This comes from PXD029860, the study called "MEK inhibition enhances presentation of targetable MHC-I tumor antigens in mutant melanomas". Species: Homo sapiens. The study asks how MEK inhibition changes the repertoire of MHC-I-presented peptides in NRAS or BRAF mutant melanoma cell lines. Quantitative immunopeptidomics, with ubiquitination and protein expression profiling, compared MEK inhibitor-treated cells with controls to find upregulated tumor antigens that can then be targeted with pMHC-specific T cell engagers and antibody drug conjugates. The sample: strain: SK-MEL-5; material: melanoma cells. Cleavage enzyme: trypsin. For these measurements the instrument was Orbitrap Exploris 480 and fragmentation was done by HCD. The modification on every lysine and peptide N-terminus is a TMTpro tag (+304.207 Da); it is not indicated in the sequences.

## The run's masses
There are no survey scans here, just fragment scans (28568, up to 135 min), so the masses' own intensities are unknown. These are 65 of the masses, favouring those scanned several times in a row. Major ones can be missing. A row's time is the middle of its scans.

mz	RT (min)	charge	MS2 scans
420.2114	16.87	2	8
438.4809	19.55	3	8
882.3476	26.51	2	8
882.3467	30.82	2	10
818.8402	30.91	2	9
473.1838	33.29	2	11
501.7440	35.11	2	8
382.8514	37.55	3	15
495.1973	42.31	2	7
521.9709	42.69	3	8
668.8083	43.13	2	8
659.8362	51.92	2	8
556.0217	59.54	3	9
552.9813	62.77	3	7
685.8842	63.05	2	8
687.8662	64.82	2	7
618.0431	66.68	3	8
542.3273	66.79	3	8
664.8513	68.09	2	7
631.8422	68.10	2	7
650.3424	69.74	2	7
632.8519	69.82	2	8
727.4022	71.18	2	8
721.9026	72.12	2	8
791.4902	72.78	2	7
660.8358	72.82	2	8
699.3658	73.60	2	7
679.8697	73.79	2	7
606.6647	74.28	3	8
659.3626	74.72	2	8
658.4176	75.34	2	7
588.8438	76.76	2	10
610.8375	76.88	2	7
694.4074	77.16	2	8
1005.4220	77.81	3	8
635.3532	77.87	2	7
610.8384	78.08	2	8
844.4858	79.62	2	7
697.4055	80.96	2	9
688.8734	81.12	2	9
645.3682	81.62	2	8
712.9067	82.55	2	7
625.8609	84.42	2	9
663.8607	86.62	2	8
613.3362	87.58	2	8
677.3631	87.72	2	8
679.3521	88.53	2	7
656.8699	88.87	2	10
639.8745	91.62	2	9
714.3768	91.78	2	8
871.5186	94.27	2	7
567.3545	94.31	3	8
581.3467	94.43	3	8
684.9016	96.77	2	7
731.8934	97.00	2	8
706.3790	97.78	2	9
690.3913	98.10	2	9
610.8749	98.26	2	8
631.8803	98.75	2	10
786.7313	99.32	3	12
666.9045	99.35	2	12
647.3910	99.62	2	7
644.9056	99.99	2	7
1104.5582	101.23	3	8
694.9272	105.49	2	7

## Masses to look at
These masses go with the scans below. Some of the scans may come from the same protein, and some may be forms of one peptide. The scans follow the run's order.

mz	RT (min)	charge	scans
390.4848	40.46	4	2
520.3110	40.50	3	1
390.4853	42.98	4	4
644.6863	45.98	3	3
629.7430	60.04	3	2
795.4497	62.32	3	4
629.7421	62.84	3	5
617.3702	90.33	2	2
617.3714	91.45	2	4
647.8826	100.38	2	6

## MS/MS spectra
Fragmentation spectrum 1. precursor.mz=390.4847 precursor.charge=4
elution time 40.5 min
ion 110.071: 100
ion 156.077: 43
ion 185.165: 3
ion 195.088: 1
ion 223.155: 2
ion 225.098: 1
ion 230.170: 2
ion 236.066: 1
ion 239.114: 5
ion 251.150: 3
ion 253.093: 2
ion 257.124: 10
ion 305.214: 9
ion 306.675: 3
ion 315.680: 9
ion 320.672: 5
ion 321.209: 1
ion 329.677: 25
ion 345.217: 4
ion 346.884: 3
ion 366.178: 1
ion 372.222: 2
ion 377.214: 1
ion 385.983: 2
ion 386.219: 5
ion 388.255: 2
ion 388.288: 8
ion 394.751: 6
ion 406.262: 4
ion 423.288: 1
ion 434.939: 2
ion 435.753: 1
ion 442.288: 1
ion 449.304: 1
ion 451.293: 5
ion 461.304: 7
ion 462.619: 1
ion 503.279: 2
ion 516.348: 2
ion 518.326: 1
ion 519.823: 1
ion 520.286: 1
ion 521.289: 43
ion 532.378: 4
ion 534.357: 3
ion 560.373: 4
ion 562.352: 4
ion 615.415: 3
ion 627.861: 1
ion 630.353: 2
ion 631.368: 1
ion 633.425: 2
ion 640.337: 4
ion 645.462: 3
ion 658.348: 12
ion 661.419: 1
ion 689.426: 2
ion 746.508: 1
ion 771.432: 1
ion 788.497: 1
Candidate: AAEIVLSALPDR (confidence 85%)
Peak identities: 658.348 [y6], 329.677 [y6++], 771.432 [y7 +L], 386.219 [y7++], 435.753 [y8++ +V], 640.337 [y6-H2O], 320.672 [y6-H2O++], 377.214 [y7-H2O++], 385.983 [parent-H2O++++], 305.214 [whole tag]

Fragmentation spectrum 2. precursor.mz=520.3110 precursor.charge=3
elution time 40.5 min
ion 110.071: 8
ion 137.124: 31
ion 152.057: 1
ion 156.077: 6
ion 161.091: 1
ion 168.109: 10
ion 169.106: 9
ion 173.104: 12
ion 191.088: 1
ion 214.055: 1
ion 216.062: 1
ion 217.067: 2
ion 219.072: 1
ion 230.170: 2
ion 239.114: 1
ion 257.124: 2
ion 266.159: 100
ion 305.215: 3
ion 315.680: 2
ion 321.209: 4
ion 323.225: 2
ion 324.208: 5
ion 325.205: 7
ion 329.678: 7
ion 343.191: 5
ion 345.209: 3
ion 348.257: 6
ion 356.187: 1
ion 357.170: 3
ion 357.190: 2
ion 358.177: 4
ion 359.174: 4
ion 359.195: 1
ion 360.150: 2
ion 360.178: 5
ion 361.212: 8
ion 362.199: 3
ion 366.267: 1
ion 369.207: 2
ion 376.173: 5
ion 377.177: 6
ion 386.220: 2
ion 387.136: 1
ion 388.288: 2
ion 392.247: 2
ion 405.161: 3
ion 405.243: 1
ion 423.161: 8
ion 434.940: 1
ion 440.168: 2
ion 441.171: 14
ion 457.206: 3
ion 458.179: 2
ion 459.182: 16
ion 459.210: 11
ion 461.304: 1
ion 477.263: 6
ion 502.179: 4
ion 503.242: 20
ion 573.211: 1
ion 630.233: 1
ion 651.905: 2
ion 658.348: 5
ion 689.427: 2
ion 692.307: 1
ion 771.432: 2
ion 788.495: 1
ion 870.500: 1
The same neutral mass as scan 1, at another charge and at about the same time. The peaks in common include scan 1's y6, y6++, y7 and y7++.
Candidate: AAEIVLSALPDR (confidence 85%)
Peak identities: 658.348 [y6], 329.678 [y6++], 771.432 [y7 +L], 386.220 [y7++], 870.500 [y8 +V], 348.257 [a1], 305.215 [whole tag]

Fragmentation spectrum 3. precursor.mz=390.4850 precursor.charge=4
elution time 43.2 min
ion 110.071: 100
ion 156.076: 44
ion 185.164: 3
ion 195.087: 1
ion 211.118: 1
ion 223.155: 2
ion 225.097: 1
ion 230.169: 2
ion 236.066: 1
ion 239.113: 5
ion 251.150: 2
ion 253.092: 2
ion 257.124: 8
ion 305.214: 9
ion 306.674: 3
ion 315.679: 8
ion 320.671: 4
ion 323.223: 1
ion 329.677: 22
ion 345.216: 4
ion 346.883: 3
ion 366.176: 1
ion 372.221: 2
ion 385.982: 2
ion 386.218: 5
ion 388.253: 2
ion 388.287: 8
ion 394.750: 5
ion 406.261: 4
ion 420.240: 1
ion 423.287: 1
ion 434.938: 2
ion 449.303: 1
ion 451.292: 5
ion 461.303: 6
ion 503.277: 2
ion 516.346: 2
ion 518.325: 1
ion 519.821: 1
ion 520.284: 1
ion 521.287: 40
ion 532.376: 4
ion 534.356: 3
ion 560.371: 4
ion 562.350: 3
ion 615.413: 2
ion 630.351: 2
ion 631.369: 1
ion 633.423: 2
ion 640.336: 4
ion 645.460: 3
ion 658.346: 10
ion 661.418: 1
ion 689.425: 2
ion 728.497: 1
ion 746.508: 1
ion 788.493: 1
Same neutral mass as scan 2, at another charge, but 3 min later. The peaks in common include that scan's y6, y6++ and y7++.
Candidate: AAEIVLSALPDR (confidence 90%)
Peak identities: 658.346 [y6], 329.677 [y6++], 386.218 [y7++ +L], 640.336 [y6-H2O], 320.671 [y6-H2O++], 385.982 [parent-H2O++++], 305.214 [whole tag]

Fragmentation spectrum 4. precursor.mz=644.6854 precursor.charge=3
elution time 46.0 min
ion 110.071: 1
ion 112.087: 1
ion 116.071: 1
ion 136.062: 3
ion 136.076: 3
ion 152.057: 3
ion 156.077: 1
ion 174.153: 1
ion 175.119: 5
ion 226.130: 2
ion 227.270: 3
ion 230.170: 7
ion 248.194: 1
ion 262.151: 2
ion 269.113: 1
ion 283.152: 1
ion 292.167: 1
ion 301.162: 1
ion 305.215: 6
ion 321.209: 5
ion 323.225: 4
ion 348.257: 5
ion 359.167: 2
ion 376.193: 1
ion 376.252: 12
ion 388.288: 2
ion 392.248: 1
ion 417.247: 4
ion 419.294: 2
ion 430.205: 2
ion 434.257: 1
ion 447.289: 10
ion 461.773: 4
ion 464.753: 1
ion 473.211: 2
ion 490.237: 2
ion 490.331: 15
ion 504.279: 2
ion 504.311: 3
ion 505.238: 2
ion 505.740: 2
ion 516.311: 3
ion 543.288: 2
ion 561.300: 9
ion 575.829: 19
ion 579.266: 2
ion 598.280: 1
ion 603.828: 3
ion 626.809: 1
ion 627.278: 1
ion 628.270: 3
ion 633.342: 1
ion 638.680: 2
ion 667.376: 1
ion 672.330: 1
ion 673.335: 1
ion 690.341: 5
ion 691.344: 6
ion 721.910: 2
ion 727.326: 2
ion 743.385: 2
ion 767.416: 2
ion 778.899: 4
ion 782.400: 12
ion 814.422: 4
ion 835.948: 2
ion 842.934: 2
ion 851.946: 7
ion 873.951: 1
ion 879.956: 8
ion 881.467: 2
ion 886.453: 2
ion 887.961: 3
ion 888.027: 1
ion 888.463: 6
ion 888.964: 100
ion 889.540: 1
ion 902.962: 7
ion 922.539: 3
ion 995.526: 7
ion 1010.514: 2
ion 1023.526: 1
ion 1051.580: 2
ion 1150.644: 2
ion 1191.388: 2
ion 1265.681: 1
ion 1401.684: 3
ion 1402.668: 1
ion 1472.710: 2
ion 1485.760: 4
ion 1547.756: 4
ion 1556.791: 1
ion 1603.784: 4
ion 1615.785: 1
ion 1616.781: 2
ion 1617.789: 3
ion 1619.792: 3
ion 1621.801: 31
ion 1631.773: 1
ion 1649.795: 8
Candidate: AAGYDVEKNNSR (confidence 99%)
Peak identities: 175.119 [y1 +R], 262.151 [y2 +S], 376.193 [y3 +N], 490.237 [y4 +N], 922.539 [y5 +K], 461.773 [y5++], 1051.580 [y6 +E], 1150.644 [y7 +V], 575.829 [y7++], 1265.681 [y8 +D], 633.342 [y8++], 1485.760 [y10 +GY], 743.385 [y10++], 1556.791 [y11 +A], 778.899 [y11++], 376.252 [b1 +A], 447.289 [b2 +A], 504.311 [b3 +G], 667.376 [b4 +Y], 782.400 [b5 +D], 881.467 [b6 +V], 1010.514 [b7 +E], 721.910 [b8++ +K], 835.948 [b10++ +NN], 359.167 [y3-NH3], 473.211 [y4-NH3], 348.257 [a1], 419.294 [a2], 638.680 [parent-H2O+++], 112.087 [R-NH3 immonium], 136.076 [Y immonium], 305.215 [whole tag]

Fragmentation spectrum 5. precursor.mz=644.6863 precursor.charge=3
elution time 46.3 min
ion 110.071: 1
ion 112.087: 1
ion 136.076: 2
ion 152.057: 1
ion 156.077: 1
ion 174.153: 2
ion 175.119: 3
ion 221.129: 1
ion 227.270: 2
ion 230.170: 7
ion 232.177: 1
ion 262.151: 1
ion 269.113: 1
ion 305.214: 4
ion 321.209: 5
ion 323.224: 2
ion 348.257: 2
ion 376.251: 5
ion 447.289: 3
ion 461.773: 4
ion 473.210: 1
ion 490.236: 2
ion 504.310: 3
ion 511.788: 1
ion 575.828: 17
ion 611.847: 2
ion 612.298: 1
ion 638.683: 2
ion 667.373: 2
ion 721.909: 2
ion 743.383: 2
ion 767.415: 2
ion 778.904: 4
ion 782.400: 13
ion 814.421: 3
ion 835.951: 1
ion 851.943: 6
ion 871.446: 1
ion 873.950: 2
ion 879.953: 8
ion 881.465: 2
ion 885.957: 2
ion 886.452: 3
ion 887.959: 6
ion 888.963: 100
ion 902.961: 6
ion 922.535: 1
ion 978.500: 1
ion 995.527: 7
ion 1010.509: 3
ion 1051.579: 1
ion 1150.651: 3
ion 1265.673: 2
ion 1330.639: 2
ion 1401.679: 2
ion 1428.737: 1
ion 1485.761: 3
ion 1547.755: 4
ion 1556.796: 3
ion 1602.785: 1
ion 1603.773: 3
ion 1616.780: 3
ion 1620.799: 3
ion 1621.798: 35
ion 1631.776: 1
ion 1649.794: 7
The same precursor as scan 4 and at about the same time. Recurring here: scan 4's y6, y7, y7++, y8, y10, y10++, y11 and y11++.
Candidate: AAGYDVEKNNSR (confidence 99%)
Peak identities: 175.119 [y1 +R], 262.151 [y2 +S], 490.236 [y4 +NN], 922.535 [y5 +K], 461.773 [y5++], 1051.579 [y6 +E], 1150.651 [y7 +V], 575.828 [y7++], 1265.673 [y8 +D], 1428.737 [y9 +Y], 1485.761 [y10 +G], 743.383 [y10++], 1556.796 [y11 +A], 778.904 [y11++], 376.251 [b1 +A], 447.289 [b2 +A], 504.310 [b3 +G], 667.373 [b4 +Y], 782.400 [b5 +D], 881.465 [b6 +V], 1010.509 [b7 +E], 721.909 [b8++ +K], 835.951 [b10++ +NN], 473.210 [y4-NH3], 348.257 [a1], 638.683 [parent-H2O+++], 112.087 [R-NH3 immonium], 136.076 [Y immonium], 305.214 [whole tag]

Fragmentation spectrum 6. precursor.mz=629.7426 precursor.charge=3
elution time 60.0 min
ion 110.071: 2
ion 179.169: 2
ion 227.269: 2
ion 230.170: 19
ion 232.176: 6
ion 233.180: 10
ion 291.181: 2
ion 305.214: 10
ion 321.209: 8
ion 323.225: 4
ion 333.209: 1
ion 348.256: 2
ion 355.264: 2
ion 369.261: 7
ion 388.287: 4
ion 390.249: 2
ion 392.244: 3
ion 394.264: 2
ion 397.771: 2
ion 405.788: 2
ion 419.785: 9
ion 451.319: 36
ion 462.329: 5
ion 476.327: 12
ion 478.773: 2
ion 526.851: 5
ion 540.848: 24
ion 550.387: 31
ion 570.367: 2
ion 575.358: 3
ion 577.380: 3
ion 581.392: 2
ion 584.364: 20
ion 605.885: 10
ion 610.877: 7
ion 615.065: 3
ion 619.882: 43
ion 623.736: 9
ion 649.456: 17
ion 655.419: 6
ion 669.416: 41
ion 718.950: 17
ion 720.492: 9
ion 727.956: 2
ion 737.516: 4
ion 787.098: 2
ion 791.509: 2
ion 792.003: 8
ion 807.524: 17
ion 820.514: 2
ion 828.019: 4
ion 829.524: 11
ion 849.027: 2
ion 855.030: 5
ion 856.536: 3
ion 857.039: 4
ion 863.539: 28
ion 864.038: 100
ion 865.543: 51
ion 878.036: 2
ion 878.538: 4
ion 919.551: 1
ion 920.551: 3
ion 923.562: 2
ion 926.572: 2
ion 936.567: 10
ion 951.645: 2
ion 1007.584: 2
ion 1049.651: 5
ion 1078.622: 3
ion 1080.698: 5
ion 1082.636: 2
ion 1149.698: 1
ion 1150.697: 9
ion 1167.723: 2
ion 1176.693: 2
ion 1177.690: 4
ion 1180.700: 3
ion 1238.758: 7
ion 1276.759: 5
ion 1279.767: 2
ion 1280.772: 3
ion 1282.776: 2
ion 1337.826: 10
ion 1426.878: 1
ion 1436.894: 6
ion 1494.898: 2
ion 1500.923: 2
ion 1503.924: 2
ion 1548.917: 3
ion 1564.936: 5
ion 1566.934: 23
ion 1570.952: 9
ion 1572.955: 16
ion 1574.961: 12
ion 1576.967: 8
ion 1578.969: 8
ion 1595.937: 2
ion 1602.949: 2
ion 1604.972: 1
Candidate: KTLESAVVK (confidence 99%)
Peak identities: 451.319 [y1 +K], 550.387 [y2 +V], 649.456 [y3 +V], 720.492 [y4 +A], 807.524 [y5 +S], 936.567 [y6 +E], 1049.651 [y7 +L], 1150.697 [y8 +T], 737.516 [b1 +K], 369.261 [b1++], 419.785 [b2++ +T], 951.645 [b3 +L], 476.327 [b3++], 1080.698 [b4 +E], 540.848 [b4++], 1167.723 [b5 +S], 584.364 [b5++], 1238.758 [b6 +A], 619.882 [b6++], 1337.826 [b7 +V], 669.416 [b7++], 1436.894 [b8 +V], 718.950 [b8++], 575.358 [b5-H2O++], 610.877 [b6-H2O++], 623.736 [parent-H2O+++], 305.214 [whole tag]

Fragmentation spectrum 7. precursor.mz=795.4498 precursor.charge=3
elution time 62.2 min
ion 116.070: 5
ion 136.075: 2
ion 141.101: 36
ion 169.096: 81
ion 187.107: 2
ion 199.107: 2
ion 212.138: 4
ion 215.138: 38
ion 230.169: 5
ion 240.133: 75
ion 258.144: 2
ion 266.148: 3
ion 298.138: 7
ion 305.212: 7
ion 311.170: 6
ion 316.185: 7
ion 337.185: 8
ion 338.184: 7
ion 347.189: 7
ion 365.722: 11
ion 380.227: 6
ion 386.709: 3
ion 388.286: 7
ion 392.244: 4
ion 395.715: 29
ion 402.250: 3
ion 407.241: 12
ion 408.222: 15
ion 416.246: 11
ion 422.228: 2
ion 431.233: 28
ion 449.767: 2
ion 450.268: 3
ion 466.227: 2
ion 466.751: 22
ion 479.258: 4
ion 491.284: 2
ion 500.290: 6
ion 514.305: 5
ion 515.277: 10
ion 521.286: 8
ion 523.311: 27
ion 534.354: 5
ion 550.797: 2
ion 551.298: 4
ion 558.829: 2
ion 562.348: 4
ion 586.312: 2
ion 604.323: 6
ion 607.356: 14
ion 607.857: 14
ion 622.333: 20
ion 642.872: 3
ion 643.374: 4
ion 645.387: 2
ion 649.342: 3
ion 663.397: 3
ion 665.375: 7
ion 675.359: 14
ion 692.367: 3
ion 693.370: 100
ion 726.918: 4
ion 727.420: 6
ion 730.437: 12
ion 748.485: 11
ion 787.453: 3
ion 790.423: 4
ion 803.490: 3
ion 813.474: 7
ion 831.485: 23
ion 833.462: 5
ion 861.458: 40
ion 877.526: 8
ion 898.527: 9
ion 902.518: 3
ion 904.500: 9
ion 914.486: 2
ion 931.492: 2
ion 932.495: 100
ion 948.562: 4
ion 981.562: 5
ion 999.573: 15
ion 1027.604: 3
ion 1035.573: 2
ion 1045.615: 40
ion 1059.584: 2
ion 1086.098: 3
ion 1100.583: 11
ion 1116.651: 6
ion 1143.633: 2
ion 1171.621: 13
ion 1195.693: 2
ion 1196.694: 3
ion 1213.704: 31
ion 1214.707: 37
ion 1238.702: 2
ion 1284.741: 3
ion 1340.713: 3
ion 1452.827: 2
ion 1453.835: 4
Candidate: SETAPAAPAAPAPAEKTPV (confidence 99%)
Peak identities: 215.138 [y2 +PV], 316.185 [y3 +T], 748.485 [y4 +K], 877.526 [y5 +E], 948.562 [y6 +A], 1045.615 [y7 +P], 523.311 [y7++], 1116.651 [y8 +A], 558.829 [y8++], 1213.704 [y9 +P], 607.356 [y9++], 1284.741 [y10 +A], 642.872 [y10++], 1452.827 [y12 +PA], 726.918 [y12++], 392.244 [b1 +S], 521.286 [b2 +E], 622.333 [b3 +T], 693.370 [b4 +A], 790.423 [b5 +P], 861.458 [b6 +A], 932.495 [b7 +A], 1100.583 [b9 +PA], 1171.621 [b10 +A], 1027.604 [y7-H2O], 514.305 [y7-H2O++], 1195.693 [y9-H2O], 604.323 [b3-H2O], 675.359 [b4-H2O], 914.486 [b7-H2O], 665.375 [a4], 833.462 [a6], 904.500 [a7], 1143.633 [a10], 141.101 [int AP-CO], 169.096 [int AP], 199.107 [int TP], 240.133 [int APA], 266.148 [int PAP], 298.138 [int PAE], 311.170 [int APAA], 337.185 [int PAAP], 408.222 [int PAAPA], 466.227 [int PAPAE], 479.258 [int PAAPAA], 534.354 [int KT], 562.348 [int EK], 645.387 [int EKT-H2O], 663.397 [int EKT], 730.437 [int PAEK], 831.485 [int PAEKT], 898.527 [int PAPAEK], 305.212 [whole tag], 607.857 [y9++ isotope], 643.374 [y10++ isotope], 727.420 [y12++ isotope], 1196.694 [y9-H2O isotope], 1214.707 [y9 isotope]

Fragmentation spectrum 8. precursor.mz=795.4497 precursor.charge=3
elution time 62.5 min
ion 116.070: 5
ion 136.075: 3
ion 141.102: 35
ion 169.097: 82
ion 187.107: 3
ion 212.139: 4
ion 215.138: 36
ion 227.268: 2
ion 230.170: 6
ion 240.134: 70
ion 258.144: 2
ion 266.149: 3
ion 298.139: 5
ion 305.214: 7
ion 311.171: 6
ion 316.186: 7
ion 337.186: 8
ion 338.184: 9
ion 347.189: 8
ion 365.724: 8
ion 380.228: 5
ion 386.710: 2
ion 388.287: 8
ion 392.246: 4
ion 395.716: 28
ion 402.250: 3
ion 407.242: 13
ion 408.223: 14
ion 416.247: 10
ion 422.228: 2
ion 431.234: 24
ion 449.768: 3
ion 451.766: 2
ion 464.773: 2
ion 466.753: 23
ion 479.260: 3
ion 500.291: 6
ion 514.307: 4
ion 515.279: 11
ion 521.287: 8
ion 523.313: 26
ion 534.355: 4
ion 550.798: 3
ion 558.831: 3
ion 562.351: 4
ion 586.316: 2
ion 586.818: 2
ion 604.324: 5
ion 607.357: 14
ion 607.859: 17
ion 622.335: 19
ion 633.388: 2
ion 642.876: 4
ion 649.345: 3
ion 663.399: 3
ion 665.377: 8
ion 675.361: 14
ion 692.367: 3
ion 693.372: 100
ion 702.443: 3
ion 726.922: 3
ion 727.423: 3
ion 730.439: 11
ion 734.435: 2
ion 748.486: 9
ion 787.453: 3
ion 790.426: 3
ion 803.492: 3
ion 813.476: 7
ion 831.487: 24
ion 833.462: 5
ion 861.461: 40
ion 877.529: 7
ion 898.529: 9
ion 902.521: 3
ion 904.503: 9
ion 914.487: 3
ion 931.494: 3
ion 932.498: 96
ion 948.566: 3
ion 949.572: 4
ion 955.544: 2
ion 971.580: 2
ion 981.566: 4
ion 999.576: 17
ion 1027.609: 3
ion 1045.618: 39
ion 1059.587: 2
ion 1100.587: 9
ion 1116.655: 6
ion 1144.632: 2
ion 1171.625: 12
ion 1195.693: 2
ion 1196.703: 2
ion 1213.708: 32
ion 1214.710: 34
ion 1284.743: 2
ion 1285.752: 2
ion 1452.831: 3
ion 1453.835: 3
Same precursor as scan 7 and at about the same time. Shared peaks include that scan's y8, y8++, y9, y9++, y10, y10++, y12 and y12++.
Candidate: SETAPAAPAAPAPAEKTPV (confidence 99%)
Peak identities: 215.138 [y2 +PV], 316.186 [y3 +T], 748.486 [y4 +K], 877.529 [y5 +E], 948.566 [y6 +A], 1045.618 [y7 +P], 523.313 [y7++], 1116.655 [y8 +A], 558.831 [y8++], 1213.708 [y9 +P], 607.357 [y9++], 1284.743 [y10 +A], 642.876 [y10++], 1452.831 [y12 +PA], 726.922 [y12++], 392.246 [b1 +S], 521.287 [b2 +E], 622.335 [b3 +T], 693.372 [b4 +A], 790.426 [b5 +P], 861.461 [b6 +A], 932.498 [b7 +A], 1100.587 [b9 +PA], 1171.625 [b10 +A], 1027.609 [y7-H2O], 514.307 [y7-H2O++], 1195.693 [y9-H2O], 604.324 [b3-H2O], 675.361 [b4-H2O], 914.487 [b7-H2O], 665.377 [a4], 833.462 [a6], 904.503 [a7], 141.102 [int AP-CO], 169.097 [int AP], 240.134 [int APA], 266.149 [int PAP], 298.139 [int PAE], 311.171 [int APAA], 337.186 [int PAAP], 408.223 [int PAAPA], 479.260 [int PAAPAA], 534.355 [int KT], 562.351 [int EK], 633.388 [int AEK], 663.399 [int EKT], 730.439 [int PAEK], 734.435 [int AEKT], 831.487 [int PAEKT], 898.529 [int PAPAEK], 305.214 [whole tag], 607.859 [y9++ isotope], 727.423 [y12++ isotope], 949.572 [y6 isotope], 1196.703 [y9-H2O isotope], 1214.710 [y9 isotope], 1285.752 [y10 isotope], 1453.835 [y12 isotope]

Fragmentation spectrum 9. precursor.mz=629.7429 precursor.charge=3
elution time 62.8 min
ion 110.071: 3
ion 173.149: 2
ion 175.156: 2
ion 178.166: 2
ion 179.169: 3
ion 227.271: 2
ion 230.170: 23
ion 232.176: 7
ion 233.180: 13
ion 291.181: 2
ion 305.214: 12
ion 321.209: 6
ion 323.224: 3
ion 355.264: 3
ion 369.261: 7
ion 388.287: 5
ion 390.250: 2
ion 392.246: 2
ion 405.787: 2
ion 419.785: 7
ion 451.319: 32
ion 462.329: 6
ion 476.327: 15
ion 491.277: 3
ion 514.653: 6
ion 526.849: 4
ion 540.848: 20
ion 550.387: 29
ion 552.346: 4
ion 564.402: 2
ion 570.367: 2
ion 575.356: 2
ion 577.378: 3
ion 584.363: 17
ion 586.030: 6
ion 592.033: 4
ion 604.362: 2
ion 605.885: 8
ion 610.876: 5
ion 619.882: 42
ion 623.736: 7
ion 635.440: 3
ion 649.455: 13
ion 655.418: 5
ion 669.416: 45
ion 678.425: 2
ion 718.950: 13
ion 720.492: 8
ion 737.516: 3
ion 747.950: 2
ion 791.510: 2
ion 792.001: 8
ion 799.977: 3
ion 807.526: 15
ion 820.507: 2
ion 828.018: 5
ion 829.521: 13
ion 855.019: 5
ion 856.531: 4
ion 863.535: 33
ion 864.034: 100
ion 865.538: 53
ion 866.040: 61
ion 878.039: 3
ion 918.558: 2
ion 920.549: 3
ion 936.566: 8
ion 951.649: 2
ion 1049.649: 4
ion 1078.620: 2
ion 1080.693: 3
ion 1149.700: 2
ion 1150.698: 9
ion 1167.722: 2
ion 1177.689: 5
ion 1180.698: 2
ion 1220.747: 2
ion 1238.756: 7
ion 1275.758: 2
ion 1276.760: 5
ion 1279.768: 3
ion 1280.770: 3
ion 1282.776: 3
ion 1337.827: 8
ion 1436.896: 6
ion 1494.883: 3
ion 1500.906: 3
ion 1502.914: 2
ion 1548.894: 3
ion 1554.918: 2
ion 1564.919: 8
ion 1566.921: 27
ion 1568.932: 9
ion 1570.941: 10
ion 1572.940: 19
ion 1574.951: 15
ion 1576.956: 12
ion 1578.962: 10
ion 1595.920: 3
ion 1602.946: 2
The same precursor as scan 6, but 3 min later. The peaks in common include scan 6's y1, y2, y3, y4, y5, y6, y7 and y8.
Candidate: KTLESAVVK (confidence 99%)
Peak identities: 451.319 [y1 +K], 550.387 [y2 +V], 649.455 [y3 +V], 720.492 [y4 +A], 807.526 [y5 +S], 936.566 [y6 +E], 1049.649 [y7 +L], 1150.698 [y8 +T], 737.516 [b1 +K], 369.261 [b1++], 419.785 [b2++ +T], 951.649 [b3 +L], 476.327 [b3++], 1080.693 [b4 +E], 540.848 [b4++], 1167.722 [b5 +S], 584.363 [b5++], 1238.756 [b6 +A], 619.882 [b6++], 1337.827 [b7 +V], 669.416 [b7++], 1436.896 [b8 +V], 718.950 [b8++], 918.558 [y6-H2O], 1149.700 [b5-H2O], 575.356 [b5-H2O++], 1220.747 [b6-H2O], 610.876 [b6-H2O++], 623.736 [parent-H2O+++], 305.214 [whole tag]

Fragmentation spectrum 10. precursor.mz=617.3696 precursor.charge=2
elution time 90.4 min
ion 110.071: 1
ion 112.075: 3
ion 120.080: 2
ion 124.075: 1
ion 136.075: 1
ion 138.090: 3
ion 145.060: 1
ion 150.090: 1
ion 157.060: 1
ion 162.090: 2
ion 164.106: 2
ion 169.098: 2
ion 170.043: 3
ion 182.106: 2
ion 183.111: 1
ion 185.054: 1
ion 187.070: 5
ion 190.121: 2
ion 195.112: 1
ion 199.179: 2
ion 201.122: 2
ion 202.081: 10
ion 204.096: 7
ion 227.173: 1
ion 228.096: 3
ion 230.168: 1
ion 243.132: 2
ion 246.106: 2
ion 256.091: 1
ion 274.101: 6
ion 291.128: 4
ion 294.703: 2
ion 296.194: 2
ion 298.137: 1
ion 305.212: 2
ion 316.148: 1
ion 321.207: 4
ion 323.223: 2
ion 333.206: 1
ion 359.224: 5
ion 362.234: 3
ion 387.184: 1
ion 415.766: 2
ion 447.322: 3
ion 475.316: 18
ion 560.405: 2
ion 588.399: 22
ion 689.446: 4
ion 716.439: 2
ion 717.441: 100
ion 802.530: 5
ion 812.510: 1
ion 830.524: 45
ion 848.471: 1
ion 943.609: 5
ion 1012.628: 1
Candidate: GLIEIISNA (confidence 99%)
Peak identities: 204.096 [y2 +NA], 291.128 [y3 +S], 362.234 [b1 +G], 475.316 [b2 +L], 588.399 [b3 +I], 717.441 [b4 +E], 830.524 [b5 +I], 943.609 [b6 +I], 187.070 [y2-NH3], 274.101 [y3-NH3], 387.184 [y4-NH3], 812.510 [b5-H2O], 1012.628 [b7-H2O], 447.322 [a2], 560.405 [a3], 689.446 [a4], 802.530 [a5], 183.111 [int IS-H2O], 199.179 [int LI-CO], 201.122 [int IS], 202.081 [int SN], 227.173 [int LI], 243.132 [int IE], 305.212 [whole tag]

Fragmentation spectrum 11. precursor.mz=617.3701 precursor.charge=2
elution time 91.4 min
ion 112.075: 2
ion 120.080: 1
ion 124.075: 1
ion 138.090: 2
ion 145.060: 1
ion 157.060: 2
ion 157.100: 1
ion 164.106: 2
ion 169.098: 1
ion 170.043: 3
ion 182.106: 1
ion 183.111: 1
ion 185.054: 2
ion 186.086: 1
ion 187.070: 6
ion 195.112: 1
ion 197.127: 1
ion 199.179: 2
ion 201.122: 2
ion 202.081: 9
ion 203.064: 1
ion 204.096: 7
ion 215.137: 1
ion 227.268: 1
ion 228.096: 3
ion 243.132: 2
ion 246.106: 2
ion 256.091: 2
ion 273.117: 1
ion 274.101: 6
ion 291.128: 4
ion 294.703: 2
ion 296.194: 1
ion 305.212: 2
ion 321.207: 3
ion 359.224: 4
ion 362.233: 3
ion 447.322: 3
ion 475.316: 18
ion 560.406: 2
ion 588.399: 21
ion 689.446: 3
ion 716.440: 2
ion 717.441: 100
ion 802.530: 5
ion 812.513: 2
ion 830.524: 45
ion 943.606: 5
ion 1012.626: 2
Same precursor as scan 10. Recurring here: scan 10's b1, b2, b3, b4, b5, b6, y2 and y3.
Candidate: GLIEIISNA (confidence 99%)
Peak identities: 204.096 [y2 +NA], 291.128 [y3 +S], 362.233 [b1 +G], 475.316 [b2 +L], 588.399 [b3 +I], 717.441 [b4 +E], 830.524 [b5 +I], 943.606 [b6 +I], 186.086 [y2-H2O], 187.070 [y2-NH3], 273.117 [y3-H2O], 274.101 [y3-NH3], 812.513 [b5-H2O], 1012.626 [b7-H2O], 447.322 [a2], 560.406 [a3], 689.446 [a4], 802.530 [a5], 183.111 [int IS-H2O], 201.122 [int IS], 202.081 [int SN], 215.137 [int IE-CO], 243.132 [int IE], 305.212 [whole tag]

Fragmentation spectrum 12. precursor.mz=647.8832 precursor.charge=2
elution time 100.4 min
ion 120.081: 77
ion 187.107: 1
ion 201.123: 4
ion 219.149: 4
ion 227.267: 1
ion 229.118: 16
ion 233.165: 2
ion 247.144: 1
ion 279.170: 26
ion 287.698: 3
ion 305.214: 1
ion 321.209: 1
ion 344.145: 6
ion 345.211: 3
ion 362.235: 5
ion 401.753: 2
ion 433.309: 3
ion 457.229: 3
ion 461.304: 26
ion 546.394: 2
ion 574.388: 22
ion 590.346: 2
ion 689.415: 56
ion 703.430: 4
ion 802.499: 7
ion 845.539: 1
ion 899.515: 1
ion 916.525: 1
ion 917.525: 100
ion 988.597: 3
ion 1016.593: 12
Candidate: GVIDLDVFL (confidence 99%)
Peak identities: 279.170 [y2 +FL], 362.235 [b1 +G], 461.304 [b2 +V], 574.388 [b3 +I], 689.415 [b4 +D], 802.499 [b5 +L], 917.525 [b6 +D], 1016.593 [b7 +V], 899.515 [b6-H2O], 433.309 [a2], 546.394 [a3], 988.597 [a7], 201.123 [int ID-CO], 219.149 [int VF-CO], 229.118 [int ID], 247.144 [int VF], 344.145 [int DLD], 457.229 [int IDLD], 120.081 [F immonium], 305.214 [whole tag]

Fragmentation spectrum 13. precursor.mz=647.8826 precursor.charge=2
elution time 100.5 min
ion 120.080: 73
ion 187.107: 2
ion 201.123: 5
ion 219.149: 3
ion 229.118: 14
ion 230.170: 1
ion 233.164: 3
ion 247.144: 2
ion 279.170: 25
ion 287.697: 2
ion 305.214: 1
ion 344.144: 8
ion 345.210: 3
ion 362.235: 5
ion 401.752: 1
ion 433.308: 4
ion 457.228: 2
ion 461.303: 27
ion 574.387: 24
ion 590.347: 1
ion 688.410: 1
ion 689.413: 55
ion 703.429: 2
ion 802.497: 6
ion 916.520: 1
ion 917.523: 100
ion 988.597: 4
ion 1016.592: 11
The same precursor as scan 12 and at about the same time. Shared peaks include that scan's b1, b2, b3, b4, b5, b6, b7 and y2.
Candidate: GVIDLDVFL (confidence 99%)
Peak identities: 279.170 [y2 +FL], 362.235 [b1 +G], 461.303 [b2 +V], 574.387 [b3 +I], 689.413 [b4 +D], 802.497 [b5 +L], 917.523 [b6 +D], 1016.592 [b7 +V], 433.308 [a2], 988.597 [a7], 201.123 [int ID-CO], 219.149 [int VF-CO], 229.118 [int ID], 247.144 [int VF], 344.144 [int DLD], 457.228 [int IDLD], 120.080 [F immonium], 305.214 [whole tag]

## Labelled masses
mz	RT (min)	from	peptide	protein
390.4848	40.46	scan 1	AAEIVLSALPDR	PRUNE2
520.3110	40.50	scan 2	AAEIVLSALPDR	PRUNE2
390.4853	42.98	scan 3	AAEIVLSALPDR	PRUNE2
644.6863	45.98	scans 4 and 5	AAGYDVEKNNSR	H1-4 (or a close relative)
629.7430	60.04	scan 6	KTLESAVVK	PRUNE2
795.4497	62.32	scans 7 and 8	SETAPAAPAAPAPAEKTPV	H1-4
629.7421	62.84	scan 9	KTLESAVVK	PRUNE2
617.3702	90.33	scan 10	GLIEIISNA	SNRNP200
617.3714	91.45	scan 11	GLIEIISNA	SNRNP200
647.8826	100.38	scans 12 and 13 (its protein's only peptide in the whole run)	GVIDLDVFL	TSG101 (rests on one peptide)

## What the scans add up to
- Scans 1, 2, 3, 6 and 9: 2 peptides of Protein prune homolog 2 (PRUNE2, Q8WUY3). These scans cover residues 118-126 and 2426-2437 of its 3088 residues.
- Scans 4, 5, 7 and 8: 2 peptides of Histone H1.4 (H1-4, P10412). These scans cover residues 2-20 and 68-79 of its 219 residues. 1 of the peptides could also come from a close relative.